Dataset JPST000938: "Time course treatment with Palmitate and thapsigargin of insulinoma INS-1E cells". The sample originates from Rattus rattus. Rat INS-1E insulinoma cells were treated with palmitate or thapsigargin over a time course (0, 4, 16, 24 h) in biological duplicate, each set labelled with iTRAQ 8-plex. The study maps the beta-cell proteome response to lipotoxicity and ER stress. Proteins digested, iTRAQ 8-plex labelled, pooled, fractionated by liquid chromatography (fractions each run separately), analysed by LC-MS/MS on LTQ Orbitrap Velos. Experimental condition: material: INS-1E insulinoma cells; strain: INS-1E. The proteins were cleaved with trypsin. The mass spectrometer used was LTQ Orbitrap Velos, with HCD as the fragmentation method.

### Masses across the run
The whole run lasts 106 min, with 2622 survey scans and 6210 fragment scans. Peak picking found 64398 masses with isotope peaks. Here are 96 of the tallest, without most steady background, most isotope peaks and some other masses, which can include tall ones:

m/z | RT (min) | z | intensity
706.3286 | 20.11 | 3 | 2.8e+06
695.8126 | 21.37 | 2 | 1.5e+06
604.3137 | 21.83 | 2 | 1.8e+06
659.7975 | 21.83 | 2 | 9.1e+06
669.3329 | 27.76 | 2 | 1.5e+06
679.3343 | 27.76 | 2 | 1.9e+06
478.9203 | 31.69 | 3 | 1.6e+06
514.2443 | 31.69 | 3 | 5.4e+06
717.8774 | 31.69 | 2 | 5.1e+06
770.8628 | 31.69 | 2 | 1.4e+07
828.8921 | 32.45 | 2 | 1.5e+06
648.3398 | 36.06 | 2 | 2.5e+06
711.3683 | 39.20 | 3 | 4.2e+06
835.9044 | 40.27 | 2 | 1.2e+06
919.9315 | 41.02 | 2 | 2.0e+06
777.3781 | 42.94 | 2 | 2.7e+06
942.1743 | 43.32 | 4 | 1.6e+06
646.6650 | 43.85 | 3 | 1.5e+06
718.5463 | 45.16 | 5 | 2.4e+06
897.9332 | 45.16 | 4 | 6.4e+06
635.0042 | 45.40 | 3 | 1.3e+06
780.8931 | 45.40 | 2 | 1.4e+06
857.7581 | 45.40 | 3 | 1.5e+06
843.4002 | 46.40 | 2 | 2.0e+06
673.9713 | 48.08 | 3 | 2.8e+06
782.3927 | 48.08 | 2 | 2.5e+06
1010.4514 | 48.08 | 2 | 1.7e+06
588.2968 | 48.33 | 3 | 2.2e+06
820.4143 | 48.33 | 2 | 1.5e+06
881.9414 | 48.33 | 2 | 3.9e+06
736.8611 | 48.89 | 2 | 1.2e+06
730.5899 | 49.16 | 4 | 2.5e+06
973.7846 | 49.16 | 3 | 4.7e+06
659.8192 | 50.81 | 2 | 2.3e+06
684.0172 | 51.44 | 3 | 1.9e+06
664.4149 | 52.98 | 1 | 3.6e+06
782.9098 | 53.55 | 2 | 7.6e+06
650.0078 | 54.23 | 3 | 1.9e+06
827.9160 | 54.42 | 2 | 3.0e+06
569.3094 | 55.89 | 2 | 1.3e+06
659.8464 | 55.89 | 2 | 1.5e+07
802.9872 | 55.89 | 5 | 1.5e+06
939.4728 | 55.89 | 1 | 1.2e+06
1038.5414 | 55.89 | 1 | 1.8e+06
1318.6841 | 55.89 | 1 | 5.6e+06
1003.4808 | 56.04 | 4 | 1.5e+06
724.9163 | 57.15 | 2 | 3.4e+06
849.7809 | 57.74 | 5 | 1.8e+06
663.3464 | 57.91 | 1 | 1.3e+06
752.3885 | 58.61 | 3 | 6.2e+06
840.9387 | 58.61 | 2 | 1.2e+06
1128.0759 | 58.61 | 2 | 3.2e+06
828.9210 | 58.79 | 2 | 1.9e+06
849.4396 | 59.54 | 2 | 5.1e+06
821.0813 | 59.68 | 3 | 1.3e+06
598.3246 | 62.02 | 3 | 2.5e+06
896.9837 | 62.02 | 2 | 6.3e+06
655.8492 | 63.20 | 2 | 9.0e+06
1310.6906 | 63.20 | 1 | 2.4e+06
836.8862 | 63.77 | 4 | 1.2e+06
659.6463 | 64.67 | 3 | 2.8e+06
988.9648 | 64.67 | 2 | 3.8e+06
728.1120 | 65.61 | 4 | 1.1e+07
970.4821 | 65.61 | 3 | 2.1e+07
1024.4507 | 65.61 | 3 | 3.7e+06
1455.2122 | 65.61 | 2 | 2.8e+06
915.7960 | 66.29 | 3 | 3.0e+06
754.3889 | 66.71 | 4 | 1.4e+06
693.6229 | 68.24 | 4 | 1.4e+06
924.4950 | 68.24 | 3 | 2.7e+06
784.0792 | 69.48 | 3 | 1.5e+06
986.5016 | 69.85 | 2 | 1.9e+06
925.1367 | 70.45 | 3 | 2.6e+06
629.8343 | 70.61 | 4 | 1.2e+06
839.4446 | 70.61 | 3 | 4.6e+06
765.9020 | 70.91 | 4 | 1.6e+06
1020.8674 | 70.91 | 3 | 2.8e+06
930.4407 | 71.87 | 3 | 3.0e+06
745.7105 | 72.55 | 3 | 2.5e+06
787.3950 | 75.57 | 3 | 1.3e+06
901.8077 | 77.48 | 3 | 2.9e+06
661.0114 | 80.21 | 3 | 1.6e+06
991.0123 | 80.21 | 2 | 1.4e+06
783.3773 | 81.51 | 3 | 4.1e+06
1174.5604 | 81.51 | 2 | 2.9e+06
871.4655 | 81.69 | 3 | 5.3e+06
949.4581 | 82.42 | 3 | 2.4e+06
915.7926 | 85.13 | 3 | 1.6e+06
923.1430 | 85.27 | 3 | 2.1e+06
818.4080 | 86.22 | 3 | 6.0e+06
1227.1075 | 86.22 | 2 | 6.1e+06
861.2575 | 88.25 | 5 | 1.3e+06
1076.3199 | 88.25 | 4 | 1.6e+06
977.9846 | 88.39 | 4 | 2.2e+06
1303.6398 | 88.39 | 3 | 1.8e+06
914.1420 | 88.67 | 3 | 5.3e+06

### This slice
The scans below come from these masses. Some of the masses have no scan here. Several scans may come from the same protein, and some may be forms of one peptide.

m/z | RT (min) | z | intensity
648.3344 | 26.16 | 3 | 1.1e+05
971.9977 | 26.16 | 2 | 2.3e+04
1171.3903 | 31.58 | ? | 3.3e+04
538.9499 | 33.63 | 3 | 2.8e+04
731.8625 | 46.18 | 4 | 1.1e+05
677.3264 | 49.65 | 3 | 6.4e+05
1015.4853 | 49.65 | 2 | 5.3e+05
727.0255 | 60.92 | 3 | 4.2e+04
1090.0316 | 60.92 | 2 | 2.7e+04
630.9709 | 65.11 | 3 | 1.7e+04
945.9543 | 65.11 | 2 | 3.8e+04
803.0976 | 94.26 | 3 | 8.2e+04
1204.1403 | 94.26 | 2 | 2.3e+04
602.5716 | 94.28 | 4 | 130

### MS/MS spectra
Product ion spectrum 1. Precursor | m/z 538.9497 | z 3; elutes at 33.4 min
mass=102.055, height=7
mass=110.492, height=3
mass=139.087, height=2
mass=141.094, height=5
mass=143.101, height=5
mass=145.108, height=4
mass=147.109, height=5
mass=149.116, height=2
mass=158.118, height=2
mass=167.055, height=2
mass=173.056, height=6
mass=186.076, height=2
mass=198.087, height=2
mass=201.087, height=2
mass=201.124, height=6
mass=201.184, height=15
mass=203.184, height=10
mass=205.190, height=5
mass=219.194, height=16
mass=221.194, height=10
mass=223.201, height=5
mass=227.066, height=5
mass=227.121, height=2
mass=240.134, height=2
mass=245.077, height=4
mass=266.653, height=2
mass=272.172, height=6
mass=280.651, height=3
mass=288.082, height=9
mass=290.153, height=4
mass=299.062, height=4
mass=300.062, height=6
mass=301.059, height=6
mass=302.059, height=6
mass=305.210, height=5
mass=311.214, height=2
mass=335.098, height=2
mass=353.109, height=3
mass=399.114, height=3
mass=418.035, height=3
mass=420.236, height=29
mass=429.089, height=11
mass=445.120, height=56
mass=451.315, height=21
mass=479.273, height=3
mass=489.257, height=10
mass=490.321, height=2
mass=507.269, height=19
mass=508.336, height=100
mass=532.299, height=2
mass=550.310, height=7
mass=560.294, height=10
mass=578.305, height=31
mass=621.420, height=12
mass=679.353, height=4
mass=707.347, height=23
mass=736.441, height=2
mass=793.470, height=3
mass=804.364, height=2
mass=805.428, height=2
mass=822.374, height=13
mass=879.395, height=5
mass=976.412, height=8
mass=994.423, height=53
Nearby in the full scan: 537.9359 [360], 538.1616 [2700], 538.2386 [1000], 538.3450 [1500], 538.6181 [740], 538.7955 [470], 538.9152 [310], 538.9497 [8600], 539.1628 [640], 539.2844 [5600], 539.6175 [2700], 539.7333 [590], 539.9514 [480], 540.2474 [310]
Candidate: (itraq8)-DSAEDGDLGK(itraq8)
Chance of being right: 99%
From: ubiquitinyl hydrolase 1 (Usp36, A0A0G2K033, Rattus norvegicus)
Fragment annotation: y1 at 451.315, y2 at 508.336, y3 at 621.420, y3++ at 311.214, y4 at 736.441, y5 at 793.470, b1 at 420.236, b2 at 507.269, b3 at 578.305, b4 at 707.347, b5 at 822.374, b6 at 879.395, b7 at 994.423, y2-H2O at 490.321, b2-H2O at 489.257, b3-H2O at 560.294, b5-H2O at 804.364, b7-H2O at 976.412, a2 at 479.273, a3 at 550.310, a4 at 679.353, DG internal at 173.056, AE internal at 201.087, ED-H2O internal at 227.066, ED internal at 245.077, DGD internal at 288.082, immonium E at 102.055, cleaved tag at 305.210

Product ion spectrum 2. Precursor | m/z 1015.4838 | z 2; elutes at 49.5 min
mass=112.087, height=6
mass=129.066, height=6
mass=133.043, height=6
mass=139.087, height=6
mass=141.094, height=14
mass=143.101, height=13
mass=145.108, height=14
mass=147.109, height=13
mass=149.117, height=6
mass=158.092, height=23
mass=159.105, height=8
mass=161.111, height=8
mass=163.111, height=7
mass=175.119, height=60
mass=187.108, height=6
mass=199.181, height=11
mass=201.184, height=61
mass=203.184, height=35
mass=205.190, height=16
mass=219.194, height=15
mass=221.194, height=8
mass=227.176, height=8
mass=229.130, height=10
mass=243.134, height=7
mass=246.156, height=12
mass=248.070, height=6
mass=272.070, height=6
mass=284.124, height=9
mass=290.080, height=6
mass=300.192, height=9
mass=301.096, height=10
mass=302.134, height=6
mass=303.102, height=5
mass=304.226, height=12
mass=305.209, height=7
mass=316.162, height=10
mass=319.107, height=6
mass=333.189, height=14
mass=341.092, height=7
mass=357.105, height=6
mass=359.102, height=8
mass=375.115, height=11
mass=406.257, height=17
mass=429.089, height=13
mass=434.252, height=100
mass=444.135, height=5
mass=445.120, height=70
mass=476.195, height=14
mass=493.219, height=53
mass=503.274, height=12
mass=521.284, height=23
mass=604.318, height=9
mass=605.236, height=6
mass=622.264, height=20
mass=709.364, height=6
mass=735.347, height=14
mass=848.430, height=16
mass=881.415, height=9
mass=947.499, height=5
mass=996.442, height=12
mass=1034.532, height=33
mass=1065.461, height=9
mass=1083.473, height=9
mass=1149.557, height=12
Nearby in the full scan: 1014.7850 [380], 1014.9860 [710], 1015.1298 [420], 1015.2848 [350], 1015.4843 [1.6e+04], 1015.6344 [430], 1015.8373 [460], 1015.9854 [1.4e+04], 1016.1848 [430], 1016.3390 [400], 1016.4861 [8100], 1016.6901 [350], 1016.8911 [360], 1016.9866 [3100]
Candidate: (itraq8)-ESTSGDDSVLIEC(cam)SAR
Chance of being right: 99%
From: Heat shock 70 kDa protein 14 (Hspa14, Q6AYB4, Rattus norvegicus)
Fragment annotation: y1 at 175.119, y2 at 246.156, y3 at 333.189, y4 at 493.219, y5 at 622.264, y6 at 735.347, y7 at 848.430, y8 at 947.499, y9 at 1034.532, y10 at 1149.557, b1 at 434.252, b2 at 521.284, b4 at 709.364, b6 at 881.415, b7 at 996.442, b8 at 1083.473, y1-NH3 at 158.092, y2-NH3 at 229.130, y3-NH3 at 316.162, y4-NH3 at 476.195, y5-NH3 at 605.236, b2-H2O at 503.274, b8-H2O at 1065.461, a1 at 406.257, SV internal at 187.108, LI-CO internal at 199.181, LI internal at 227.176, IE internal at 243.134, C(cam)S internal at 248.070, EC(cam)-H2O internal at 272.070, DSV-H2O internal at 284.124, EC(cam) internal at 290.080, SVL internal at 300.192, C(cam)SA-H2O internal at 301.096, DSV internal at 302.134, C(cam)SA internal at 319.107, SGDD internal at 375.115, immonium R-NH3 at 112.087, immonium C(cam) at 133.043, cleaved tag at 305.209

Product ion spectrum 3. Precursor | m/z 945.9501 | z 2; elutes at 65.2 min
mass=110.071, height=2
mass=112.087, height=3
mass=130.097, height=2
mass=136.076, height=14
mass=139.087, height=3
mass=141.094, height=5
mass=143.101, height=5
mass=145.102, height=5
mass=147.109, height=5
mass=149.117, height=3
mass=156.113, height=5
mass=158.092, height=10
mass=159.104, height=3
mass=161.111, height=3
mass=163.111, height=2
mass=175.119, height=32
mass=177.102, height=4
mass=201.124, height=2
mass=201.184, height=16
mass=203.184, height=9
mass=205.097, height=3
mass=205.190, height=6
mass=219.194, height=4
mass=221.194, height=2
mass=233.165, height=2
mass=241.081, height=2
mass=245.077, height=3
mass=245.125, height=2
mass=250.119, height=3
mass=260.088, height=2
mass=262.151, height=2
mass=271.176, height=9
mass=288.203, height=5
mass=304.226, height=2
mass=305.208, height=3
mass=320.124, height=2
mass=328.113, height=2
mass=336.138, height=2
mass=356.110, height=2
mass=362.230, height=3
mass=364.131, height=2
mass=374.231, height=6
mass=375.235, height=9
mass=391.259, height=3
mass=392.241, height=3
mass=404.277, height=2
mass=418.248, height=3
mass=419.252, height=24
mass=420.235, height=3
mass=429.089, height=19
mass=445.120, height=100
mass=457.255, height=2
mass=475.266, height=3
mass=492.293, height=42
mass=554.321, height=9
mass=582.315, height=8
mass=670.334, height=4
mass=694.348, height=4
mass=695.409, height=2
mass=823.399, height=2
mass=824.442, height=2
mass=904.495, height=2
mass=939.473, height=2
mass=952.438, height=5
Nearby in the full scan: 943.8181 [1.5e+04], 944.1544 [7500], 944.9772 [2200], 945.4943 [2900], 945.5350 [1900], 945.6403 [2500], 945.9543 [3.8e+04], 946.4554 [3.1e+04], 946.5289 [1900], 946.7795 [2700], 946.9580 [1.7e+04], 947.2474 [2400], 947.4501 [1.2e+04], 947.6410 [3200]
Candidate: (itraq8)-NYLEDEESDGFLR
Chance of being right: 99%
From: Transmembrane protein 59 (Tmem59, D3ZTP3, Rattus norvegicus)
Fragment annotation: y1 at 175.119, y2 at 288.203, y4 at 492.293, y6 at 694.348, y7 at 823.399, y8 at 952.438, b1 at 419.252, b2 at 582.315, b3 at 695.409, b4 at 824.442, b5 at 939.473, y1-NH3 at 158.092, y2-NH3 at 271.176, y3-NH3 at 418.248, y4-NH3 at 475.266, a1 at 391.259, a2 at 554.321, SDG internal at 260.088, DGF internal at 320.124, immonium R-NH3 at 112.087, immonium Y at 136.076, cleaved tag at 305.208

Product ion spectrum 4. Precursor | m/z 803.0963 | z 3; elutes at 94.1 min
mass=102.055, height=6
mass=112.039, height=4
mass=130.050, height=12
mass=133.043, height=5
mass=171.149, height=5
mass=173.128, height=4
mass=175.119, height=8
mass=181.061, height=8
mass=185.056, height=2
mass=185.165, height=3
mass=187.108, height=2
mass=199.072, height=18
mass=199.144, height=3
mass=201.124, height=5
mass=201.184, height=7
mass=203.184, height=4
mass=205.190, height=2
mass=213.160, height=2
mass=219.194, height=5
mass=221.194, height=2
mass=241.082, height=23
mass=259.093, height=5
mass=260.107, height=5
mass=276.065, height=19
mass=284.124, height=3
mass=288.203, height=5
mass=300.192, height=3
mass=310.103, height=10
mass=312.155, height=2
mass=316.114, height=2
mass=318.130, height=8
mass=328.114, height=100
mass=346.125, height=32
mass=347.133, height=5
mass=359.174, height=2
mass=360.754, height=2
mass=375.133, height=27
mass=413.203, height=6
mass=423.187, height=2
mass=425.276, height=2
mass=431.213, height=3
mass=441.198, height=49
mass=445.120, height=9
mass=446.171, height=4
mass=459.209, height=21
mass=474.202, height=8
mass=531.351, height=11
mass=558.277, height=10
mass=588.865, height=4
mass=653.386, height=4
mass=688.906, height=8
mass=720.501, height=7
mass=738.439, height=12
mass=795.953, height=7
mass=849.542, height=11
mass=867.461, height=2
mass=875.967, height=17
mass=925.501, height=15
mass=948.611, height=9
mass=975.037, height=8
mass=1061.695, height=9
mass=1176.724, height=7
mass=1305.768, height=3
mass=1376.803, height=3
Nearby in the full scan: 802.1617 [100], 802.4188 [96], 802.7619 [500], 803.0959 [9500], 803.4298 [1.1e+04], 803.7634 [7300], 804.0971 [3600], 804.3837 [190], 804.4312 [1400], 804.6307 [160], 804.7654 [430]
Candidate: (ac)-SESLVVC(cam)DVAEDLVEK(itraq8)LR
Chance of being right: 99%
From: Glia maturation factor beta (Gmfb, Q63228, Rattus norvegicus)
Fragment annotation: y1 at 175.119, y2 at 288.203, y3 at 720.501, y3++ at 360.754, y4 at 849.542, y4++ at 425.276, y5 at 948.611, y6 at 1061.695, y6++ at 531.351, y7 at 1176.724, y7++ at 588.865, y8 at 1305.768, y8++ at 653.386, y9 at 1376.803, y9++ at 688.906, y10++ at 738.439, y11++ at 795.953, y12++ at 875.967, y13++ at 925.501, y14++ at 975.037, b1 at 130.050, b2 at 259.093, b3 at 346.125, b4 at 459.209, b5 at 558.277, y12-NH3++ at 867.461, b2-H2O at 241.082, b3-H2O at 328.114, b4-H2O at 441.198, a1 at 102.055, a3 at 318.130, a4 at 431.213, VV-CO internal at 171.149, SL-CO internal at 173.128, LV-CO internal at 185.165, VV internal at 199.144, SL internal at 201.124, LV internal at 213.160, VC(cam) internal at 260.107, C(cam)D internal at 276.065, SLV internal at 300.192, AED internal at 316.114, VVC(cam) internal at 359.174, VC(cam)D internal at 375.133, C(cam)DVA internal at 446.171, VVC(cam)D internal at 474.202, immonium C(cam) at 133.043, b3 isotope at 347.133

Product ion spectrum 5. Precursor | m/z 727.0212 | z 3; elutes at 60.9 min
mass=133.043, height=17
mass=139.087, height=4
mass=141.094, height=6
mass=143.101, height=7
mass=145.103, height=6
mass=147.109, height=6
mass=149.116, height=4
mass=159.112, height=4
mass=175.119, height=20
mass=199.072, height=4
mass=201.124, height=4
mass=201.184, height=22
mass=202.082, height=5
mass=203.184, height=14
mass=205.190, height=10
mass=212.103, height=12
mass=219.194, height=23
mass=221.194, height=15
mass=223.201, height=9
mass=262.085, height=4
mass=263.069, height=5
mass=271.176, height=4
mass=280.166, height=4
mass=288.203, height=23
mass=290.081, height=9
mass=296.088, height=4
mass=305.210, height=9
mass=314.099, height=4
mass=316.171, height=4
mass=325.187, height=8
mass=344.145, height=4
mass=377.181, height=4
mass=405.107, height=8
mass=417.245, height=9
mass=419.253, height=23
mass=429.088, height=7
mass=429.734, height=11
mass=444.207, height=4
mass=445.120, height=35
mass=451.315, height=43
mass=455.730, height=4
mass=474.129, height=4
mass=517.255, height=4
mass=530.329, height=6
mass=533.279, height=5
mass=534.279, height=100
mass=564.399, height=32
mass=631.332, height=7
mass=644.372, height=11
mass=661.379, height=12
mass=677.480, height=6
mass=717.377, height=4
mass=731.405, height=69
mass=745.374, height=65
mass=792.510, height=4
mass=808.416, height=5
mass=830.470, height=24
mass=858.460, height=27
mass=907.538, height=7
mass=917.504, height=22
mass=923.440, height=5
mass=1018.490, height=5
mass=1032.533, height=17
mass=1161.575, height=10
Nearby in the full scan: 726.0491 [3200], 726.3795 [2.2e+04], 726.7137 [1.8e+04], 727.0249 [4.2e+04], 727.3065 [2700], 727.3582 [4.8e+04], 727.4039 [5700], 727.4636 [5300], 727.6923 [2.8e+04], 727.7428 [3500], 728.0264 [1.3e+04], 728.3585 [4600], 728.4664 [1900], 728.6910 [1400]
Candidate: (itraq8)-NDPNLC(cam)EDSVSNLELR
Chance of being right: 99%
From: Kinetochore associated 1 (Kntc1, A0A8I6G9X6, Rattus norvegicus)
Fragment annotation: y1 at 175.119, y2 at 288.203, y3 at 417.245, y4 at 530.329, y5 at 644.372, y6 at 731.405, y7 at 830.470, y8 at 917.504, y9 at 1032.533, y10 at 1161.575, b1 at 419.253, b2 at 534.279, b3 at 631.332, b4 at 745.374, b5 at 858.460, b6 at 1018.490, y2-NH3 at 271.176, b2-NH3 at 517.255, a4 at 717.377, SN internal at 202.082, PN internal at 212.103, C(cam)E-CO internal at 262.085, C(cam)E internal at 290.081, PNL internal at 325.187, C(cam)ED internal at 405.107, SNLE internal at 444.207, immonium C(cam) at 133.043, cleaved tag at 305.210

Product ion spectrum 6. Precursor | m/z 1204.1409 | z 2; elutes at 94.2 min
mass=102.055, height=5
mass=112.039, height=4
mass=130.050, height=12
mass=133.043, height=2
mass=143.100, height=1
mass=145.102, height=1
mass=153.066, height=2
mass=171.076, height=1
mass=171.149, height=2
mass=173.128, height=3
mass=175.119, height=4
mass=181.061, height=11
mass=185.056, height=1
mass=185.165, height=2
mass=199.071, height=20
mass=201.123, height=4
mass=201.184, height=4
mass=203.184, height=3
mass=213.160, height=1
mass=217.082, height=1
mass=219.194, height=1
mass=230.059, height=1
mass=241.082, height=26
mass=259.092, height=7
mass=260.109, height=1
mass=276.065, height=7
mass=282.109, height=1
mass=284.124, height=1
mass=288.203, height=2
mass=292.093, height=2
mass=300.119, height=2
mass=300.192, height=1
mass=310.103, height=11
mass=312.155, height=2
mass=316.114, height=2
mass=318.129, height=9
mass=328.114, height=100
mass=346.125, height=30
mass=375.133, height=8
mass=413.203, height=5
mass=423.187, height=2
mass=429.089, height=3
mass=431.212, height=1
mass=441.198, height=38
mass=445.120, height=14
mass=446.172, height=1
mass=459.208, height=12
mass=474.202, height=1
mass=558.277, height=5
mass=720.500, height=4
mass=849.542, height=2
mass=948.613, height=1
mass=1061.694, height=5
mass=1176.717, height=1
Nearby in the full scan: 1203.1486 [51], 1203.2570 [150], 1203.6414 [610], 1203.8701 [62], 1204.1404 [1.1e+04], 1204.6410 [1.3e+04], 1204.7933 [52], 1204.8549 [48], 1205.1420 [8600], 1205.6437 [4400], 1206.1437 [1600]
The same neutral mass as scan 4, at another charge and at about the same time. Shared peaks include scan 4's b5, y1, y2, y3, y4, y5, y6 and y7.
Candidate: (ac)-SESLVVC(cam)DVAEDLVEK(itraq8)LR
Chance of being right: 99%
From: Glia maturation factor beta (Gmfb, Q63228, Rattus norvegicus)
Fragment annotation: y1 at 175.119, y2 at 288.203, y3 at 720.500, y4 at 849.542, y5 at 948.613, y6 at 1061.694, y7 at 1176.717, b1 at 130.050, b2 at 259.092, b3 at 346.125, b4 at 459.208, b5 at 558.277, b2-H2O at 241.082, b3-H2O at 328.114, b4-H2O at 441.198, a1 at 102.055, a3 at 318.129, a4 at 431.212, SL-CO internal at 173.128, LV-CO internal at 185.165, ES-H2O internal at 199.071, SL internal at 201.123, LV internal at 213.160, ES internal at 217.082, VC(cam) internal at 260.109, C(cam)D internal at 276.065, SLV internal at 300.192, AED internal at 316.114, VC(cam)D internal at 375.133, C(cam)DVA internal at 446.172, VVC(cam)D internal at 474.202, immonium C(cam) at 133.043

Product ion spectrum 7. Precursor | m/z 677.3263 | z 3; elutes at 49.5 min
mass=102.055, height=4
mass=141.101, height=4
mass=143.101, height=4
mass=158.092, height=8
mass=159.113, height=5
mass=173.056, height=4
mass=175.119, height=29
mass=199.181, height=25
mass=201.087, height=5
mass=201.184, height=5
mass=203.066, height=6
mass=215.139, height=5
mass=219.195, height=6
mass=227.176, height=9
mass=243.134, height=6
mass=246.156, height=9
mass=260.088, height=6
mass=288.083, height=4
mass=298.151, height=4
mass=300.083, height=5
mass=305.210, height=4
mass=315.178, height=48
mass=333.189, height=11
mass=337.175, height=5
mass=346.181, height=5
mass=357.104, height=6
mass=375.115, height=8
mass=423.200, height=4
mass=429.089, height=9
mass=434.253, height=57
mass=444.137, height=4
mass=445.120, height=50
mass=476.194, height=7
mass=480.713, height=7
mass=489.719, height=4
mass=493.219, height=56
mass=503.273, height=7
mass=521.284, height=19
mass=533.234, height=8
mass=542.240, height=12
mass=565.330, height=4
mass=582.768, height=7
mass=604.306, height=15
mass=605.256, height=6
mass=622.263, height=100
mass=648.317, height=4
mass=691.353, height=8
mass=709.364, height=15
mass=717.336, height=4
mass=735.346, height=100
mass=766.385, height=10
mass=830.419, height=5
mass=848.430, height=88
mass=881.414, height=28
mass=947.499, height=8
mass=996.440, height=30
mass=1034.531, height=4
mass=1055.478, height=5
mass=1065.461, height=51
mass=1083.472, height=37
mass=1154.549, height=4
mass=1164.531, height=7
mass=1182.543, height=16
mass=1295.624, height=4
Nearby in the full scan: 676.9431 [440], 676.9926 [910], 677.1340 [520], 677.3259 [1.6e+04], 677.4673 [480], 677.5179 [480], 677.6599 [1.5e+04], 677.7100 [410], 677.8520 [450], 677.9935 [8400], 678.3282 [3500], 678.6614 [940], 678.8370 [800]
Same neutral mass as scan 2, at another charge and at about the same time. The peaks in common include scan 2's y2, y3, y4, y5, y6, y7, y8 and y9.
Candidate: (itraq8)-ESTSGDDSVLIEC(cam)SAR
Chance of being right: 99%
From: Heat shock 70 kDa protein 14 (Hspa14, Q6AYB4, Rattus norvegicus)
Fragment annotation: y1 at 175.119, y2 at 246.156, y3 at 333.189, y4 at 493.219, y5 at 622.263, y6 at 735.346, y7 at 848.430, y8 at 947.499, y9 at 1034.531, b1 at 434.253, b2 at 521.284, b4 at 709.364, b5 at 766.385, b6 at 881.414, b7 at 996.440, b8 at 1083.472, b9 at 1182.543, b10 at 1295.624, y1-NH3 at 158.092, y3-H2O at 315.178, y4-NH3 at 476.194, y6-H2O at 717.336, y7-H2O at 830.419, b2-H2O at 503.273, b4-H2O at 691.353, b8-H2O at 1065.461, b9-H2O at 1164.531, a8 at 1055.478, a9 at 1154.549, GD internal at 173.056, LI-CO internal at 199.181, DS internal at 203.066, IE-CO internal at 215.139, LI internal at 227.176, IE internal at 243.134, SGD internal at 260.088, GDD internal at 288.083, SGDD internal at 375.115, immonium E at 102.055, cleaved tag at 305.210

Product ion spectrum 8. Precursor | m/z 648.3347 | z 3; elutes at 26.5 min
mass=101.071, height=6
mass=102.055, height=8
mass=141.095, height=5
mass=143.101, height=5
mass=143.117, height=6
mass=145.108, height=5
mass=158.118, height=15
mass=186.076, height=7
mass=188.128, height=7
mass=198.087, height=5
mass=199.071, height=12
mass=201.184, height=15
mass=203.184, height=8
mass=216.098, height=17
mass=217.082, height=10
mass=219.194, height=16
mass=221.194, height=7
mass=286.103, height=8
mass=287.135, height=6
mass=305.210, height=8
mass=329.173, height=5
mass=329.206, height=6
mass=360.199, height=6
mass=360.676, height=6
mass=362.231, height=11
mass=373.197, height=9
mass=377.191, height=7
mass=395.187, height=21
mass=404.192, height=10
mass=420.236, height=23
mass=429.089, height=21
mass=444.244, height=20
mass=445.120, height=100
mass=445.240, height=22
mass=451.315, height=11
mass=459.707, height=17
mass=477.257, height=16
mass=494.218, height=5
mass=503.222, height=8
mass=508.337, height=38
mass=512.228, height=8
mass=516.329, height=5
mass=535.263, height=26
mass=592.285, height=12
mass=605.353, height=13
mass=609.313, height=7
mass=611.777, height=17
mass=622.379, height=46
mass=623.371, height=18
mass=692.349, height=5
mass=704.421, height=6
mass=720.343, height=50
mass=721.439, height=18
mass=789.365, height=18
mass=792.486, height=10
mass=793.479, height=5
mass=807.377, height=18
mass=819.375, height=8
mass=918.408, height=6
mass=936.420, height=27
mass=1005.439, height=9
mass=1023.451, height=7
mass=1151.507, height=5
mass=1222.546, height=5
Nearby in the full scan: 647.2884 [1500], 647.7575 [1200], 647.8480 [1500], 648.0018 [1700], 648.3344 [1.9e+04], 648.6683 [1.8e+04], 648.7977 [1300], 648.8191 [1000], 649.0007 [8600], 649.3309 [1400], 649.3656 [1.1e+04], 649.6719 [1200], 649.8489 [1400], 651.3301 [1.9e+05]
Candidate: (itraq8)-DDGQSESQAVNGK(itraq8)
Chance of being right: 99%
From: Chromogranin-A (Chga, P10354, Rattus norvegicus)
Fragment annotation: y1 at 451.315, y2 at 508.337, y3 at 622.379, y4 at 721.439, y5 at 792.486, b1 at 420.236, b2 at 535.263, b3 at 592.285, b4 at 720.343, b5 at 807.377, b6 at 936.420, b7 at 1023.451, b8 at 1151.507, b9 at 1222.546, y3-NH3 at 605.353, y4-NH3 at 704.421, b5-H2O at 789.365, b6-H2O at 918.408, b7-H2O at 1005.439, a4 at 692.349, SQA internal at 287.135, immonium Q at 101.071, immonium E at 102.055, cleaved tag at 305.210, y5 isotope at 793.479

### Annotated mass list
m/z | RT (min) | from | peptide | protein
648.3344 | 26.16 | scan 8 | (itraq8)-DDGQSESQAVNGK(itraq8) | Chga
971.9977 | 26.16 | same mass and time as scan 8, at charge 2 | (itraq8)-DDGQSESQAVNGK(itraq8) | Chga
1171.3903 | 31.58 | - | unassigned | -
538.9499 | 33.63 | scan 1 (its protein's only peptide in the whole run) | (itraq8)-DSAEDGDLGK(itraq8) | Usp36 (rests on one peptide)
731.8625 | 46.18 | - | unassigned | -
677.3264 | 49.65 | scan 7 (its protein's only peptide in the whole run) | (itraq8)-ESTSGDDSVLIEC(cam)SAR | Hspa14 (rests on one peptide)
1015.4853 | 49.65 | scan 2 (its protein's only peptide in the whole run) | (itraq8)-ESTSGDDSVLIEC(cam)SAR | Hspa14 (rests on one peptide)
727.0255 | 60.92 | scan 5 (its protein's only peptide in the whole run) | (itraq8)-NDPNLC(cam)EDSVSNLELR | Kntc1 (rests on one peptide)
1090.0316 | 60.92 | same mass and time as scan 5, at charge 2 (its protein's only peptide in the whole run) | (itraq8)-NDPNLC(cam)EDSVSNLELR | Kntc1 (rests on one peptide)
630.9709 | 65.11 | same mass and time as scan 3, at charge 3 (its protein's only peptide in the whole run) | (itraq8)-NYLEDEESDGFLR | Tmem59 (rests on one peptide)
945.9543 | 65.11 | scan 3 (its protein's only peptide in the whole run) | (itraq8)-NYLEDEESDGFLR | Tmem59 (rests on one peptide)
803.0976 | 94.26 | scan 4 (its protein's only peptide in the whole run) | (ac)-SESLVVC(cam)DVAEDLVEK(itraq8)LR | Gmfb (rests on one peptide)
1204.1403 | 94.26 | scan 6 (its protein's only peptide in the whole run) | (ac)-SESLVVC(cam)DVAEDLVEK(itraq8)LR | Gmfb (rests on one peptide)
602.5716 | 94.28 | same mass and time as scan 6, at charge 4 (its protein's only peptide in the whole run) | (ac)-SESLVVC(cam)DVAEDLVEK(itraq8)LR | Gmfb (rests on one peptide)